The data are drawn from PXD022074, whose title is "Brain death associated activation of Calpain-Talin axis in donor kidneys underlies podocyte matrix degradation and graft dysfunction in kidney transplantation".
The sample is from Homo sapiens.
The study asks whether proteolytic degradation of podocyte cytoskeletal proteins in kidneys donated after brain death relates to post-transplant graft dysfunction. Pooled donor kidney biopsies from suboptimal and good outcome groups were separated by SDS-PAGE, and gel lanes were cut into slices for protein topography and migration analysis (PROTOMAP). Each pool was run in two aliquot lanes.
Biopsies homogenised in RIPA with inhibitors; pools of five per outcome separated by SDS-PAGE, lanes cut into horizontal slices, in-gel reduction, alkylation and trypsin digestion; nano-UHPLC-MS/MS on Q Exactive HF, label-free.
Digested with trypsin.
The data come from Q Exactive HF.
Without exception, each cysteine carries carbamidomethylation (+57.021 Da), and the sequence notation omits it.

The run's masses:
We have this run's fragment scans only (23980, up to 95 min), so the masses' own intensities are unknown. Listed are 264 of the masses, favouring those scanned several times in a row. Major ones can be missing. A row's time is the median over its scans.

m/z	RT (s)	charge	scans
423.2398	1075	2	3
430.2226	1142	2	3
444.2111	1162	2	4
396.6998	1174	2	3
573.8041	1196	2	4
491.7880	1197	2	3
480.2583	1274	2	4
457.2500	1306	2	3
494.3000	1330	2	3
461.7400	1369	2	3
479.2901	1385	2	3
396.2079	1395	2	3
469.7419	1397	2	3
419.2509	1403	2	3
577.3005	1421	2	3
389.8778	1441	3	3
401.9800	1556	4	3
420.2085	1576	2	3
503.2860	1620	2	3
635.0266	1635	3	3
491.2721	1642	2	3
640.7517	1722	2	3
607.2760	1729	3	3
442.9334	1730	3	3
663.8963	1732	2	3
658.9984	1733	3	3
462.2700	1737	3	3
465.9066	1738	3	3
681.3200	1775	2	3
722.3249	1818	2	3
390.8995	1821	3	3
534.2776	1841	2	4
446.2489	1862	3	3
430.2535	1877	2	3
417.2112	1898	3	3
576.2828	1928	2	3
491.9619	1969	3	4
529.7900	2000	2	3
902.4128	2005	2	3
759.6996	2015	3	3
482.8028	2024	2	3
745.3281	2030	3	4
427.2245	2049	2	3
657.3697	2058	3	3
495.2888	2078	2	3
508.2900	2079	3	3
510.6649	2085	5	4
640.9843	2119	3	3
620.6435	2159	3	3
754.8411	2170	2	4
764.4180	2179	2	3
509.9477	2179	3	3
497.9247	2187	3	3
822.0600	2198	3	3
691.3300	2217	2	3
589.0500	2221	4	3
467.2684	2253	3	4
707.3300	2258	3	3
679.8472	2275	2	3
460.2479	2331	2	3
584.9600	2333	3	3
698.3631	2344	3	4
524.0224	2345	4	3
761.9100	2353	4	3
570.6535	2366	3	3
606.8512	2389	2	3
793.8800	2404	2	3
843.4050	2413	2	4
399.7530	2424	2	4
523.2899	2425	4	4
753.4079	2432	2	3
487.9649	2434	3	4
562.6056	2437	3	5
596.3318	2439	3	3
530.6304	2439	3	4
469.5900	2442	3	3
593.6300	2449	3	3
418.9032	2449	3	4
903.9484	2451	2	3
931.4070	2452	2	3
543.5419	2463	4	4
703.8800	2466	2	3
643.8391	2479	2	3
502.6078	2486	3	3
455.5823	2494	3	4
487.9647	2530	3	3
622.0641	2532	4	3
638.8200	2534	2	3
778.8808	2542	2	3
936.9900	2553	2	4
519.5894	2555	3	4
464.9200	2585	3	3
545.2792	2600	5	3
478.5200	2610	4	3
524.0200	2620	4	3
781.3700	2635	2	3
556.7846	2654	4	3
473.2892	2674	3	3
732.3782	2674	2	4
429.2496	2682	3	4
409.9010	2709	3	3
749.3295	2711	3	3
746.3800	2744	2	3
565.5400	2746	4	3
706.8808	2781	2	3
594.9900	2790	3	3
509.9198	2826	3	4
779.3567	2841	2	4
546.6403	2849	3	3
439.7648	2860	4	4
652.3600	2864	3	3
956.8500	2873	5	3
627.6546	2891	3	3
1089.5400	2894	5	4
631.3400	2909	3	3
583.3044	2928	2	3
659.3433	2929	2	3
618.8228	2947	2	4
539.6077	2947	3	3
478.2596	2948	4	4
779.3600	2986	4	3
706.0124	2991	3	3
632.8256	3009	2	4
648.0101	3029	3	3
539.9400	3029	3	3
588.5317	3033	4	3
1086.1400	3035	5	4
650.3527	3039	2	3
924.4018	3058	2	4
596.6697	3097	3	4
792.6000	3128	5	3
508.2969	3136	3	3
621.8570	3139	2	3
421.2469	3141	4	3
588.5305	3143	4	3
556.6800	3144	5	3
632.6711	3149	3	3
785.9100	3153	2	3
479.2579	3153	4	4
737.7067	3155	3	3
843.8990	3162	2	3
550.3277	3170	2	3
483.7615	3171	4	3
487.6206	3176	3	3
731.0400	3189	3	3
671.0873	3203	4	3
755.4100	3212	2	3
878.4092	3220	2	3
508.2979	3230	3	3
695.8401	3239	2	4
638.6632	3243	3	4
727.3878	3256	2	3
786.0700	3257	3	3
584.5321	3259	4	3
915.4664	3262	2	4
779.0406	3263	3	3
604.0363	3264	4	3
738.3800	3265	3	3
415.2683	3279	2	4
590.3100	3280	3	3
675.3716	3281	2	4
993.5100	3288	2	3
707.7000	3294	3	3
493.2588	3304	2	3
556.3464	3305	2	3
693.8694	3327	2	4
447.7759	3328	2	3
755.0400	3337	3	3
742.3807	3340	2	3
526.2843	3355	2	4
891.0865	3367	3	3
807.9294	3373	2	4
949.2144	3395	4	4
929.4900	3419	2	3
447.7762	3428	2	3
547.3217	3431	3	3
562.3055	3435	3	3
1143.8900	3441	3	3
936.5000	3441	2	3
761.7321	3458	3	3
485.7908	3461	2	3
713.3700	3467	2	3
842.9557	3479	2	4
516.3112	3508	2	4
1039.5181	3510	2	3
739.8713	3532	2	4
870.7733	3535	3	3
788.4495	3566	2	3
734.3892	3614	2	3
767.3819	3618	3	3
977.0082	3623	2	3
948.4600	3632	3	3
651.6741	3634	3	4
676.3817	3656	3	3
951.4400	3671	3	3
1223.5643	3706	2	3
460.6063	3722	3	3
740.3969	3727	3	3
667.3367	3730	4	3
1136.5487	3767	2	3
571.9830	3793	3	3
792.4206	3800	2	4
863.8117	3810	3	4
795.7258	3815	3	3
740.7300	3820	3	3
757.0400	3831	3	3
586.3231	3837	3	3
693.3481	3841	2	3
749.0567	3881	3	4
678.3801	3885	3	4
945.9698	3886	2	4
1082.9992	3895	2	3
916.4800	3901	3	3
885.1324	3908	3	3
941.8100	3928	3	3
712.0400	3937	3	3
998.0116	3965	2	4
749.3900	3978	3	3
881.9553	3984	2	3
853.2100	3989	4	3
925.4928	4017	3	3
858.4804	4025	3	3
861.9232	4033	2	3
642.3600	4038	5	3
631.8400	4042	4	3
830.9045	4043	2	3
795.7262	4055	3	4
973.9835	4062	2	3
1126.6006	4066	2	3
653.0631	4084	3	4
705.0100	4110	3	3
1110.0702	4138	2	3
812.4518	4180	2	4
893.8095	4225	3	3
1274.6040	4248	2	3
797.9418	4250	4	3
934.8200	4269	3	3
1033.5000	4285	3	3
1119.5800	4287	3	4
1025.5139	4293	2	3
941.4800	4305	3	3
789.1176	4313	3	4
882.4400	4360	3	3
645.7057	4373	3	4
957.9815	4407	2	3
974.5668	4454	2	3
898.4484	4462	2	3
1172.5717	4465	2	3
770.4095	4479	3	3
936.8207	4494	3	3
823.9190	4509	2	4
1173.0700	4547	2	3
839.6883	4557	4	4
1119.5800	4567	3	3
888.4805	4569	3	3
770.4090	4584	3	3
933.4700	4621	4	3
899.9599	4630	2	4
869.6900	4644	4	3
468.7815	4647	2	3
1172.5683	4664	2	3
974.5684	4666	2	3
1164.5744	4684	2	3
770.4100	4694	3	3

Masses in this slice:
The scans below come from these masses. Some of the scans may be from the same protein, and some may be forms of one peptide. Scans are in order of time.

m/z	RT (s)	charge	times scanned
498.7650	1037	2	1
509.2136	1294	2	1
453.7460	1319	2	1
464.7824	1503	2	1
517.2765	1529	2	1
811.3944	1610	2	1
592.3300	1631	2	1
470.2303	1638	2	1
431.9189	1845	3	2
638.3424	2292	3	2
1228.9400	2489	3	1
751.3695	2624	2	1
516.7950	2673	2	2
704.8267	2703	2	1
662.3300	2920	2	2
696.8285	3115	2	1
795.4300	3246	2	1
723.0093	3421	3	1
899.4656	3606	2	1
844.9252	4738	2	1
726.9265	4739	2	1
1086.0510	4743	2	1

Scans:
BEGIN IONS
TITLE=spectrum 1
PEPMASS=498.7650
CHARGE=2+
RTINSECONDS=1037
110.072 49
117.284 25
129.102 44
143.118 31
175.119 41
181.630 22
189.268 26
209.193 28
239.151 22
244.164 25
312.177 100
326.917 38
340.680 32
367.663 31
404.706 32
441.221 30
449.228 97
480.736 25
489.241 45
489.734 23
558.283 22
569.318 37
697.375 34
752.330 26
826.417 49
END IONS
Peak identities: 175.119: y1 +R | 312.177: y2 +H | 441.221: y3 +E | 569.318: y4 +K | 697.375: y5 +Q | 826.417: y6 +E | 449.228: y7++ +A | 340.680: y5-NH3++ | 404.706: y6-H2O++ | 143.118: a2 | 110.072: imm. H
Matches:
1) VAEQKEHR (high, 99%)
Protein: DNA repair protein XRCC1 (XRCC1, P18887)

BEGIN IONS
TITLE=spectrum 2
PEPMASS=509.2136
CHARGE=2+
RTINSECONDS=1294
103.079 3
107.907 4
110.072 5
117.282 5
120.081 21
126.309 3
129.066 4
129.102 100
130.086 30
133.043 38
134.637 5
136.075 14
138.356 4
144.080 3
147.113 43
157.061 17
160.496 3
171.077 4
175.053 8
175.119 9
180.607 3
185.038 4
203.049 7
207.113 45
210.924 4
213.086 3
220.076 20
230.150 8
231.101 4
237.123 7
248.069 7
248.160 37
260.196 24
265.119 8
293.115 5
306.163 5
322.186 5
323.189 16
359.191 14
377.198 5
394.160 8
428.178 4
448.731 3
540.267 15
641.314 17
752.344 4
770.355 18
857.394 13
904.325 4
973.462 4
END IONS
Peak identities: 147.113: y1 +K | 248.160: y2 +T | 540.267: y4 +YE | 641.314: y5 +T | 770.355: y6 +E | 857.394: y7 +S | 248.069: b2 +CS | 129.102: y1-H2O | 130.086: y1-NH3 | 230.150: y2-H2O | 359.191: y3-H2O | 752.344: y6-H2O | 133.043: a1 | 220.076: a2 | 237.123: internal TY-CO | 265.119: internal TY | 293.115: internal YE | 394.160: internal ETY | 136.075: imm. Y
Matches:
1) CSETYETK (high, 99%)
Protein: SUN domain-containing protein 2 (SUN2, Q9UH99) (or a close relative)

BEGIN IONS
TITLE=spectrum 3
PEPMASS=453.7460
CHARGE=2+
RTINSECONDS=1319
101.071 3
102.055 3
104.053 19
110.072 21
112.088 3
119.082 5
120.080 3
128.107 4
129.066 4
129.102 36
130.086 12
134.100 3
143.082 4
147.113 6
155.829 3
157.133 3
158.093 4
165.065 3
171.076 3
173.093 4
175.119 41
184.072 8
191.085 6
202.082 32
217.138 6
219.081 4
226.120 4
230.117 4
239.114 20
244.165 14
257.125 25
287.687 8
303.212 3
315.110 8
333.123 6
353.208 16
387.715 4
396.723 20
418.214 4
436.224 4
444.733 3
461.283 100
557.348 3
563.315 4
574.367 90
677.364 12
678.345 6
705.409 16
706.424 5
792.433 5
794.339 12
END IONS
Peak identities: 175.119: y1 +R | 303.212: y2 +K | 461.283: y4 +GT | 574.367: y5 +L | 287.687: y5++ | 705.409: y6 +M | 353.208: y6++ | 792.433: y7 +S | 396.723: y7++ | 202.082: b3 +GGS | 333.123: b4 +M | 158.093: y1-NH3 | 387.715: y7-H2O++ | 184.072: b3-H2O | 315.110: b4-H2O | 191.085: internal SM-CO | 219.081: internal SM | 104.053: imm. M | 112.088: imm. R-NH3
Matches:
1) GGSMLGTKR (high, 99%)
Protein: ATP-dependent 6-phosphofructokinase, liver type (PFKL, P17858)

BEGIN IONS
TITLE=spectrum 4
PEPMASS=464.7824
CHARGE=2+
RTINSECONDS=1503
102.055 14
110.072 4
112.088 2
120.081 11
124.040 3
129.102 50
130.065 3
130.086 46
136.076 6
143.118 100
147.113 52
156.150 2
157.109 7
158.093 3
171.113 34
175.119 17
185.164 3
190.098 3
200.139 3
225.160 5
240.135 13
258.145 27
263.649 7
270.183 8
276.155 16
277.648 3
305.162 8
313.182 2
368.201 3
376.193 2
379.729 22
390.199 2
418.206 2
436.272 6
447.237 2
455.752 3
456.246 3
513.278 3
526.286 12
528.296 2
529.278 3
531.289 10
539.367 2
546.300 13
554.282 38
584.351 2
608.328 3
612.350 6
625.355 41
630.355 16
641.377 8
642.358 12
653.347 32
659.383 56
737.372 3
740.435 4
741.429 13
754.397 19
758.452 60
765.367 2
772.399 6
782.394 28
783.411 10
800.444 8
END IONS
Peak identities: 147.113: y1 +K | 276.155: y2 +E | 390.199: y3 +N | 546.300: y4 +R | 659.383: y5 +L | 758.452: y6 +V | 379.729: y6++ | 436.272: y7++ +L | 171.113: b2 +GL | 270.183: b3 +V | 539.367: b5 +LR | 129.102: y1-H2O | 130.086: y1-NH3 | 258.145: y2-H2O | 529.278: y4-NH3 | 641.377: y5-H2O | 642.358: y5-NH3 | 740.435: y6-H2O | 741.429: y6-NH3 | 143.118: a2 | 513.278: internal LRNE | 102.055: imm. E | 112.088: imm. R-NH3
Matches:
1) GLVLRNEK (high, 99%)
Protein: ATP-dependent 6-phosphofructokinase, liver type (PFKL, P17858) (or a close relative)

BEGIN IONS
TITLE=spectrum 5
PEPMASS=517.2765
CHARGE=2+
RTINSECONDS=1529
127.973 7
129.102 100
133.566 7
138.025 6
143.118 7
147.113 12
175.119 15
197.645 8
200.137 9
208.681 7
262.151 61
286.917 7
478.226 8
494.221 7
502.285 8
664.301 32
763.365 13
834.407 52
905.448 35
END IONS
Peak identities: 175.119: y1 +R | 262.151: y2 +S | 478.226: y4 +TD | 664.301: y5 +W | 763.365: y6 +V | 834.407: y7 +A | 905.448: y8 +A | 200.137: b2 +KA
Matches:
1) KAAVWTDSR (high, 99%)
Protein: Xaa-Pro aminopeptidase 2 (XPNPEP2, O43895)

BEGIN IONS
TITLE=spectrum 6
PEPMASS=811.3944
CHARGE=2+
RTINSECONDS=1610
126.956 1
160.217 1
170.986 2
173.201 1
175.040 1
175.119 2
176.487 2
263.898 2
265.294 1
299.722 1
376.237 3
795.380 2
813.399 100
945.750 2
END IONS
Peak identities: 175.119: y1 +R | 813.399: y6 | 795.380: y6-H2O
Matches:
1) EEYMKKLHMQER (low, 60%)
Protein: PHD and RING finger domain-containing protein 1 (PHRF1, Q9P1Y6), if the peptide is right

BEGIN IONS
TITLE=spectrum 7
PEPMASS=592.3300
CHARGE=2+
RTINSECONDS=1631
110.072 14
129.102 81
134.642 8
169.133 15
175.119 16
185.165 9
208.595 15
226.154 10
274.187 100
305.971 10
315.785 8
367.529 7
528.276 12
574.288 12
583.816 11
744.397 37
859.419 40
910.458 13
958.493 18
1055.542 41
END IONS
Peak identities: 175.119: y1 +R | 274.187: y2 +V | 574.288: y5 +GQD | 744.397: y7 +LG | 859.419: y8 +D | 958.493: y9 +V | 1055.542: y10 +P | 528.276: y10++ | 226.154: b2 +KP | 910.458: b9 | 583.816: precursor-NH3++
Matches:
1) KPVDLGGQDVR (high, 99%)
Protein: Xaa-Pro aminopeptidase 2 (XPNPEP2, O43895)

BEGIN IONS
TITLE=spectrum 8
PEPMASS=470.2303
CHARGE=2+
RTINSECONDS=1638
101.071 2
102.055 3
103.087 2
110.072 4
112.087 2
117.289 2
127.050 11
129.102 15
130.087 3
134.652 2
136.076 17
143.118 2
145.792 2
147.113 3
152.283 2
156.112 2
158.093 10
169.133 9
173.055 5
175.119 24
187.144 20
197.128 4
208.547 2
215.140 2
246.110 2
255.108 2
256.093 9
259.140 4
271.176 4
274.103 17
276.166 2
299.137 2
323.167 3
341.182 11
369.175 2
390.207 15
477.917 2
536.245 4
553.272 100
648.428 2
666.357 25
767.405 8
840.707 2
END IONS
Peak identities: 175.119: y1 +R | 276.166: y2 +T | 390.207: y3 +N | 553.272: y4 +Y | 666.357: y5 +I | 767.405: y6 +T | 173.055: b2 +GD | 274.103: b3 +T | 158.093: y1-NH3 | 259.140: y2-NH3 | 536.245: y4-NH3 | 256.093: b3-H2O | 369.175: b4-H2O | 246.110: a3 | 187.144: internal TI-CO | 197.128: internal TI-H2O | 215.140: internal TI | 112.087: imm. R-NH3 | 136.076: imm. Y
Matches:
1) GDTIYNTR (high, 99%)
Protein: Elongation factor G, mitochondrial (GFM1, Q96RP9)

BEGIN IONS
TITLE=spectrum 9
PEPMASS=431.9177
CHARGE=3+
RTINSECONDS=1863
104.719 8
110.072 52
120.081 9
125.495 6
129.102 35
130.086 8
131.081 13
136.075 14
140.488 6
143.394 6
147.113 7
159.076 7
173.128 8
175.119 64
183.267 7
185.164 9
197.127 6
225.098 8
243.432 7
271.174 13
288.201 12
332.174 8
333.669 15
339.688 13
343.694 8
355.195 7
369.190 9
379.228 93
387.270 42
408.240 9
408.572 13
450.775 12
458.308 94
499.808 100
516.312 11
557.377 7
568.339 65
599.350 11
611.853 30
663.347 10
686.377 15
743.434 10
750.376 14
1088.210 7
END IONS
Peak identities: 175.119: y1 +R | 288.201: y2 +I | 387.270: y3 +V | 458.308: y4 +A | 557.377: y5 +V | 743.434: y7 +DA | 499.808: y9++ +VR | 568.339: y10++ +H | 379.228: y10+++ | 611.853: y11++ +S | 408.240: y11+++ | 159.076: b2 +AS | 333.669: b6++ | 369.190: b7++ +A | 271.174: y2-NH3 | 131.081: a2 | 225.098: internal SH | 110.072: imm. H | 408.572: y11+++ isotope
Matches:
1) ASHVRDAVAVIR (high, 99%)
Protein: Xaa-Pro aminopeptidase 2 (XPNPEP2, O43895)

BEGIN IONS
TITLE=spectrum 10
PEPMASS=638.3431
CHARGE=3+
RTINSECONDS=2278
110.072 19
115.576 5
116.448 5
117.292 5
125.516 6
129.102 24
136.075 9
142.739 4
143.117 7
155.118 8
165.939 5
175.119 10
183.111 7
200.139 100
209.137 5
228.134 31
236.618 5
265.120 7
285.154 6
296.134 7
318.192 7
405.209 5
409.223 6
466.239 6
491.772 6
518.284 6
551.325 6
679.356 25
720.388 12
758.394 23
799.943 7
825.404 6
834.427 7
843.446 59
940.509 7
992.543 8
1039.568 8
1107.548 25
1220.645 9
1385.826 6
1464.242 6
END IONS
Peak identities: 175.119: y1 +R | 405.209: y3 +TE | 720.388: y6 +TTL | 992.543: y9 +SGK | 1107.548: y10 +D | 1220.645: y11 +I | 679.356: y12++ +H | 758.394: y14++ +SA | 843.446: y16++ +GI | 228.134: b2 +NI | 285.154: b3 +G | 834.427: y16-H2O++ | 200.139: a2 | 296.134: internal SAH | 110.072: imm. H
Matches:
1) NIGISAHIDSGKTTLTER (high, 99%)
Protein: Elongation factor G, mitochondrial (GFM1, Q96RP9)

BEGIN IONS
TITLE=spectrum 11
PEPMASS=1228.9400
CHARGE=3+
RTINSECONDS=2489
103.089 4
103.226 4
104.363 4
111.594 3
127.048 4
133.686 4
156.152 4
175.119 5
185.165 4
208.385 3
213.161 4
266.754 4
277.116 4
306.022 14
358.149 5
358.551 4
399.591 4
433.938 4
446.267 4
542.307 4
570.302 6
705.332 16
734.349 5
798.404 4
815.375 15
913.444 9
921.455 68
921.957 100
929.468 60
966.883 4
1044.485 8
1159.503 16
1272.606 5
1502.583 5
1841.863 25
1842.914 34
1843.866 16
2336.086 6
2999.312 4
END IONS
Peak identities: 175.119: y1 +R | 929.468: y7 | 1044.485: y8 +D | 213.161: b2 +VL | 185.165: a2
Matches:
1) VLQEEPPLLPGHMGFSGDFQSFVKDCLTKDHR (very low, 35%)

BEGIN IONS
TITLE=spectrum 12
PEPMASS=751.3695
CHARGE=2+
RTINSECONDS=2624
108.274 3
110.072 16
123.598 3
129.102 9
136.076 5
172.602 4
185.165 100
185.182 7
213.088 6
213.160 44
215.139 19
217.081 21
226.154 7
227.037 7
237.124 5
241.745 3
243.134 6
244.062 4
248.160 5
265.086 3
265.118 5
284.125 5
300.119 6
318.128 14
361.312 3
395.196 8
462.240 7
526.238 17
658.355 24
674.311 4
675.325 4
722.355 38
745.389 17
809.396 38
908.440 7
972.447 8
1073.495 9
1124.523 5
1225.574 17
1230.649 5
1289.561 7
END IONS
Peak identities: 248.160: y2 +TK | 395.196: y3 +M[Oxidation] | 526.238: y4 +M | 722.355: y6 +PV | 809.396: y7 +S | 972.447: y8 +Y | 1073.495: y9 +T | 1289.561: y11 +TD | 213.160: b2 +LV | 129.102: y1-H2O | 462.240: y4-CH4SO | 658.355: y6-CH4SO | 745.389: y7-CH4SO | 1124.523: y10-CH4SO | 1225.574: y11-CH4SO | 675.325: b6-H2O | 185.165: a2 | 217.081: internal TD | 237.124: internal TY-CO | 265.118: internal TY | 300.119: internal TDT-H2O | 318.128: internal TDT | 136.076: imm. Y
Matches:
1) LVTDTYSPVMM[Oxidation]TK (fairly high, 95%)
Protein: Xaa-Pro aminopeptidase 2 (XPNPEP2, O43895)

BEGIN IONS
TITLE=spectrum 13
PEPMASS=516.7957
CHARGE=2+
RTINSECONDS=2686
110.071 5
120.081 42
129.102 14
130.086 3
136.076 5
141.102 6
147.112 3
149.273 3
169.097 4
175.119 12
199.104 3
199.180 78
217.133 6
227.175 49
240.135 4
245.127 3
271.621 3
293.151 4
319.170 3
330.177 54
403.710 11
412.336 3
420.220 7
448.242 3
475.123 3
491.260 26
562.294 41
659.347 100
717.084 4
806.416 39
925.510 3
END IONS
Peak identities: 175.119: y1 +R | 319.170: y3 +SG | 420.220: y4 +T | 491.260: y5 +A | 562.294: y6 +A | 659.347: y7 +P | 330.177: y7++ | 806.416: y8 +F | 403.710: y8++ | 227.175: b2 +LI | 199.180: a2 | 141.102: internal PA-CO | 169.097: internal PA | 217.133: internal FP-CO | 240.135: internal PAA | 245.127: internal FP | 120.081: imm. F
Matches:
1) LIFPAATSGR (high, 99%)
Protein: Xaa-Pro aminopeptidase 2 (XPNPEP2, O43895)

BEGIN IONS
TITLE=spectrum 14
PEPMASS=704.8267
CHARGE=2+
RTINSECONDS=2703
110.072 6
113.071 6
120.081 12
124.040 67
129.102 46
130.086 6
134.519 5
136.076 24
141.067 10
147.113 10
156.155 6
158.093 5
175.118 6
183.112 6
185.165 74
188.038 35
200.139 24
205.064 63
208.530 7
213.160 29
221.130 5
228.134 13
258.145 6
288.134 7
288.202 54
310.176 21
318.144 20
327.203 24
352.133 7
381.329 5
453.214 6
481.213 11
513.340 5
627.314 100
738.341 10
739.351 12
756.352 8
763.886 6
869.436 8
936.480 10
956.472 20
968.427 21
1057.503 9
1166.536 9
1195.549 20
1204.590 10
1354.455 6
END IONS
Peak identities: 147.113: y1 +K | 310.176: y2 +Y | 627.314: y5 +PGY | 756.352: y6 +E | 869.436: y7 +I | 956.472: y8 +S | 1204.590: y10 +FT | 205.064: b2 +GM[Oxidation] | 352.133: b3 +F | 129.102: y1-H2O | 130.086: y1-NH3 | 738.341: y6-H2O | 141.067: b2-CH4SO | 288.134: b3-CH4SO | 318.144: internal PGY | 120.081: imm. F | 136.076: imm. Y
Matches:
1) GM[Oxidation]FTSIEPGYYK (high, 99%)
Protein: Xaa-Pro aminopeptidase 2 (XPNPEP2, O43895)

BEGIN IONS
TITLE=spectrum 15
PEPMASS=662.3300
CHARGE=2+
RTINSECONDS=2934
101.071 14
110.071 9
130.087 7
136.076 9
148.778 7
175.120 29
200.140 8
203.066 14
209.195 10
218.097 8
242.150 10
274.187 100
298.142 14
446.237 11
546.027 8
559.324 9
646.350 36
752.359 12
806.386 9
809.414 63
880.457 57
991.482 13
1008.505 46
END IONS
Peak identities: 175.120: y1 +R | 274.187: y2 +V | 446.237: y4 +GD | 559.324: y5 +L | 646.350: y6 +S | 809.414: y7 +Y | 880.457: y8 +A | 1008.505: y9 +Q | 203.066: b2 +DS | 991.482: y9-NH3 | 298.142: b3-H2O | 242.150: internal IQ | 101.071: imm. Q | 136.076: imm. Y
Matches:
1) DSIQAYSLGDVR (high, 99%)
Protein: Xaa-Pro aminopeptidase 2 (XPNPEP2, O43895)

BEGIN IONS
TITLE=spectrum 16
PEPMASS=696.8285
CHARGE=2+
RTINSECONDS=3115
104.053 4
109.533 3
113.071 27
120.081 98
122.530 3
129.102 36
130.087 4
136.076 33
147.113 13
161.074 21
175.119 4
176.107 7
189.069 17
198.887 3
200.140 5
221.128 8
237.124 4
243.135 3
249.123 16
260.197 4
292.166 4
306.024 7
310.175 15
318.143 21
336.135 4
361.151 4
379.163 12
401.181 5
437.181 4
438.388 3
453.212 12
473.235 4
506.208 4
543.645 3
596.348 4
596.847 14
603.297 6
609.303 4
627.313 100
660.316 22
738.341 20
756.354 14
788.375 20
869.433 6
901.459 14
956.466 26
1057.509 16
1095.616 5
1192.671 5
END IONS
Against scan 14, this peptide measures about 16.00 Da lighter. Shared peaks include that scan's y1, y2, y5, y6, y7 and y8. Shifted by that mass: scan 14's b2 to 189.069, b3 to 336.135.
Peak identities: 147.113: y1 +K | 310.175: y2 +Y | 473.235: y3 +Y | 627.313: y5 +PG | 756.354: y6 +E | 869.433: y7 +I | 956.466: y8 +S | 1057.509: y9 +T | 189.069: b2 +GM | 336.135: b3 +F | 437.181: b4 +T | 129.102: y1-H2O | 130.087: y1-NH3 | 292.166: y2-H2O | 738.341: y6-H2O | 506.208: b5-H2O | 161.074: a2 | 221.128: internal FT-CO | 249.123: internal FT | 318.143: internal PGY | 104.053: imm. M | 120.081: imm. F | 136.076: imm. Y
Matches:
1) GMFTSIEPGYYK (high, 99%)
Protein: Xaa-Pro aminopeptidase 2 (XPNPEP2, O43895)

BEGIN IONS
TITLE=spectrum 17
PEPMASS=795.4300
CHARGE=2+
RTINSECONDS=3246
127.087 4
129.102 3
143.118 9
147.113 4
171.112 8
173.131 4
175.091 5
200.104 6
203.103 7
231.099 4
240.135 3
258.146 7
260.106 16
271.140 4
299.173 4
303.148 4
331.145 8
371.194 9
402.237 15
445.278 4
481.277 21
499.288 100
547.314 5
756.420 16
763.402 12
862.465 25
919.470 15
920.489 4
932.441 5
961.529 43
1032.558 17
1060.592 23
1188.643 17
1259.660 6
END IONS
Peak identities: 147.113: y1 +K | 402.237: y4 +PGT | 499.288: y5 +P | 756.420: y8 +GSL | 919.470: y9 +Y | 1032.558: y10 +I | 171.112: b2 +GL | 129.102: y1-H2O | 481.277: y5-H2O | 143.118: a2 | 240.135: internal SAV-H2O | 258.146: internal SAV
Matches:
1) GLESAVIYGSLPPGTK as its M+1 isotope (medium, 75%)
2) SVPSPSLPPAGTPPGTK (very low, 5%)
Protein: ATP-dependent RNA helicase SUPV3L1, mitochondrial (SUPV3L1, Q8IYB8), if the peptide is right

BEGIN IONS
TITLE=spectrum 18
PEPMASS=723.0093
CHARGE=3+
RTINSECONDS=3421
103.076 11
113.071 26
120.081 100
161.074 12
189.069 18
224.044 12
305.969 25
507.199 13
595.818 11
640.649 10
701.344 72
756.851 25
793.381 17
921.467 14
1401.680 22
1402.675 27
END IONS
Compared with scan 16, this peptide measures about 774.36 Da heavier. Recurring here: scan 16's b2. Shifted by that mass: scan 16's y1 to 921.467 (y8 here), y5 to 1401.680 (y12 here).
Peak identities: 793.381: y7 | 921.467: y8 +K | 1401.680: y12 | 701.344: y12++ | 189.069: b2 +GM | 756.851: y13-H2O++ | 161.074: a2 | 120.081: imm. F | 1402.675: y12 isotope
Matches:
1) GMFTSIEPGYYKDGEFGIR (low, 60%)
Protein: Xaa-Pro aminopeptidase 2 (XPNPEP2, O43895), if the peptide is right

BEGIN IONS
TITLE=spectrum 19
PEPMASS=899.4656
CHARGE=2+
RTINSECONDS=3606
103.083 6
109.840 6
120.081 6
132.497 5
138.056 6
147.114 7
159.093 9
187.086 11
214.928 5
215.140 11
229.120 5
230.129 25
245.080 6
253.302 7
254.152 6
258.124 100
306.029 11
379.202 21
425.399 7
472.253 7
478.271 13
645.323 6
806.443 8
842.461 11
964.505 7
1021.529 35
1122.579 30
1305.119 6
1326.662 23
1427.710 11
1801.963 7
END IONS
Peak identities: 147.114: y1 +K | 379.202: y3 +TM | 478.271: y4 +V | 806.443: y8 | 964.505: y10 +SA | 1021.529: y11 +G | 1122.579: y12 +T | 1326.662: y14 +GF | 1427.710: y15 +T | 258.124: b2 +AW | 472.253: b4 +IT | 230.129: a2 | 215.140: internal IT | 120.081: imm. F | 159.093: imm. W
Matches:
1) AWITGFTGSAGTAVVTMK (high, 99%)
Protein: Xaa-Pro aminopeptidase 2 (XPNPEP2, O43895)

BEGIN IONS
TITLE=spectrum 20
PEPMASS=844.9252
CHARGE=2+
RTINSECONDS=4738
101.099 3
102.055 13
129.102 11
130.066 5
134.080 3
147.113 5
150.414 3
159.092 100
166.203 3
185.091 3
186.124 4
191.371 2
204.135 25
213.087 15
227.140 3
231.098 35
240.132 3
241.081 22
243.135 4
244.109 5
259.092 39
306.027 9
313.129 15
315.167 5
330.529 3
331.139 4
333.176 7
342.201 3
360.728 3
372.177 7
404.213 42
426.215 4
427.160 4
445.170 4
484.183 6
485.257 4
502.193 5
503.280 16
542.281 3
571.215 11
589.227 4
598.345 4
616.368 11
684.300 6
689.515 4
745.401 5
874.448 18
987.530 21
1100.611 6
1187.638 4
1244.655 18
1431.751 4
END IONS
Peak identities: 147.113: y1 +K | 204.135: y2 +G | 333.176: y3 +E | 404.213: y4 +A | 503.280: y5 +V | 616.368: y6 +L | 745.401: y7 +E | 874.448: y8 +E | 987.530: y9 +L | 1100.611: y10 +L | 1187.638: y11 +S | 1244.655: y12 +G | 259.092: b2 +[Acetyl]-SE | 445.170: b3 +W | 502.193: b4 +G | 589.227: b5 +S | 129.102: y1-H2O | 186.124: y2-H2O | 315.167: y3-H2O | 598.345: y6-H2O | 485.257: y9-H2O++ | 241.081: b2-H2O | 427.160: b3-H2O | 484.183: b4-H2O | 571.215: b5-H2O | 684.300: b6-H2O | 102.055: a1 | 231.098: a2 | 243.135: internal LE | 244.109: internal WG | 313.129: internal WGS-H2O | 331.139: internal WGS | 342.201: internal ELV | 372.177: internal LEE | 159.092: imm. W
Matches:
1) [Acetyl]-SEWGSLLEELVAEGK (medium, 75%)
Protein: ATP-dependent 6-phosphofructokinase, liver type (PFKL, P17858), if the peptide is right

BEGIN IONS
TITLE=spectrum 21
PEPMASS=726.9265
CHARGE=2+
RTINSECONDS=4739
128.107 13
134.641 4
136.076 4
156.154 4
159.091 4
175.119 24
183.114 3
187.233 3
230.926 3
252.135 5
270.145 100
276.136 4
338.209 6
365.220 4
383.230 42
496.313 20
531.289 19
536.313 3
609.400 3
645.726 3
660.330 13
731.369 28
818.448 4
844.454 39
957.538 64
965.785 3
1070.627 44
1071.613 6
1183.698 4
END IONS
Peak identities: 175.119: y1 +R | 531.289: y5 | 660.330: y6 +E | 731.369: y7 +A | 844.454: y8 +I | 957.538: y9 +I | 1070.627: y10 +I | 1183.698: y11 +I | 270.145: b2 +[Acetyl]-LN | 383.230: b3 +I | 496.313: b4 +I | 609.400: b5 +I | 252.135: b2-H2O | 365.220: b3-H2O | 128.107: a1
Matches:
1) [Acetyl]-LNIIIIAEGAIDR (medium, 80%)
Protein: ATP-dependent 6-phosphofructokinase, liver type (PFKL, P17858), if the peptide is right

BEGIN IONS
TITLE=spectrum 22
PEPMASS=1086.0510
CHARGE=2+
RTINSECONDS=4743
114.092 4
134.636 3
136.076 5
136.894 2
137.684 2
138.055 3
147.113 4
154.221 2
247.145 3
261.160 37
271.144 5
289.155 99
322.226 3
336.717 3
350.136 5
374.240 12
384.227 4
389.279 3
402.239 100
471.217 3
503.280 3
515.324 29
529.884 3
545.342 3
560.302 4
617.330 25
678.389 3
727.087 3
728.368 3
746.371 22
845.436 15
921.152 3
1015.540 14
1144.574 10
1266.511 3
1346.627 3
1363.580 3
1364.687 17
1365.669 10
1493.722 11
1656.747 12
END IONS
Peak identities: 147.113: y1 +K | 374.240: y3 +NI | 503.280: y4 +E | 560.302: y5 +G | 617.330: y6 +G | 746.371: y7 +E | 845.436: y8 +V | 1015.540: y10 +GL | 1144.574: y11 +E | 1364.687: y13 +GY | 1493.722: y14 +E | 1656.747: y15 +Y | 289.155: b2 +[Acetyl]-VF | 402.239: b3 +L | 515.324: b4 +I | 678.389: b5 +Y | 728.368: y7-H2O | 271.144: b2-H2O | 384.227: b3-H2O | 114.092: a1 | 261.160: a2 | 350.136: internal YEG | 136.076: imm. Y
Matches:
1) [Acetyl]-VFLIYEGYEGLVEGGENIK (fairly high, 85%)
Protein: ATP-dependent 6-phosphofructokinase, liver type (PFKL, P17858)

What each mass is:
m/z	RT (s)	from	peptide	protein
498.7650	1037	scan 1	VAEQKEHR	XRCC1
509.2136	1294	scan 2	CSETYETK	SUN2 (or a close relative)
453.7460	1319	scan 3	GGSMLGTKR	PFKL
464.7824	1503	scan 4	GLVLRNEK	PFKL (or a close relative)
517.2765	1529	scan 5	KAAVWTDSR	XPNPEP2
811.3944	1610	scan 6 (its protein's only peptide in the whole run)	EEYMKKLHMQER (uncertain)	PHRF1, if the peptide is right (rests on one peptide)
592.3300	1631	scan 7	KPVDLGGQDVR	XPNPEP2
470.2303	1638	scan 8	GDTIYNTR	GFM1
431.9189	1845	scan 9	ASHVRDAVAVIR	XPNPEP2
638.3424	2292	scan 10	NIGISAHIDSGKTTLTER	GFM1
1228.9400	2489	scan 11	VLQEEPPLLPGHMGFSGDFQSFVKDCLTKDHR (only a guess)	-
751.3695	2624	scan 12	LVTDTYSPVMM[Oxidation]TK	XPNPEP2
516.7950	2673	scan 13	LIFPAATSGR	XPNPEP2
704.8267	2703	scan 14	GM[Oxidation]FTSIEPGYYK	XPNPEP2
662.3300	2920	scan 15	DSIQAYSLGDVR	XPNPEP2
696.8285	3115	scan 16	GMFTSIEPGYYK	XPNPEP2
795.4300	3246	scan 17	GLESAVIYGSLPPGTK as its M+1 isotope (uncertain)	SUPV3L1, if the peptide is right
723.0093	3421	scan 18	GMFTSIEPGYYKDGEFGIR (uncertain)	XPNPEP2, if the peptide is right
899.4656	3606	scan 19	AWITGFTGSAGTAVVTMK	XPNPEP2
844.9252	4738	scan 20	[Acetyl]-SEWGSLLEELVAEGK (uncertain)	PFKL, if the peptide is right
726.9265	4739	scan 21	[Acetyl]-LNIIIIAEGAIDR (uncertain)	PFKL, if the peptide is right
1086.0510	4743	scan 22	[Acetyl]-VFLIYEGYEGLVEGGENIK	PFKL

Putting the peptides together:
- Scans 3, 4 and 22: 3 peptides of ATP-dependent 6-phosphofructokinase, liver type (PFKL, P17858). These scans cover residues 48-66, 462-470 and 622-629 of its 780 residues. 1 of the peptides could also come from a close relative. Scans 20 and 21 may belong here too.
- Scans 5, 7, 9, 12, 13, 14, 15, 16 and 19: 8 peptides of Xaa-Pro aminopeptidase 2 (XPNPEP2, O43895). These scans cover residues 24-34, 90-116, 310-321, 342-354, 367-378, 492-501 and 549-560 of its 674 residues. Scan 18 may belong here too.
- Scans 8 and 10: 2 peptides of Elongation factor G, mitochondrial (GFM1, Q96RP9). These scans cover residues 48-65 and 381-388 of its 751 residues.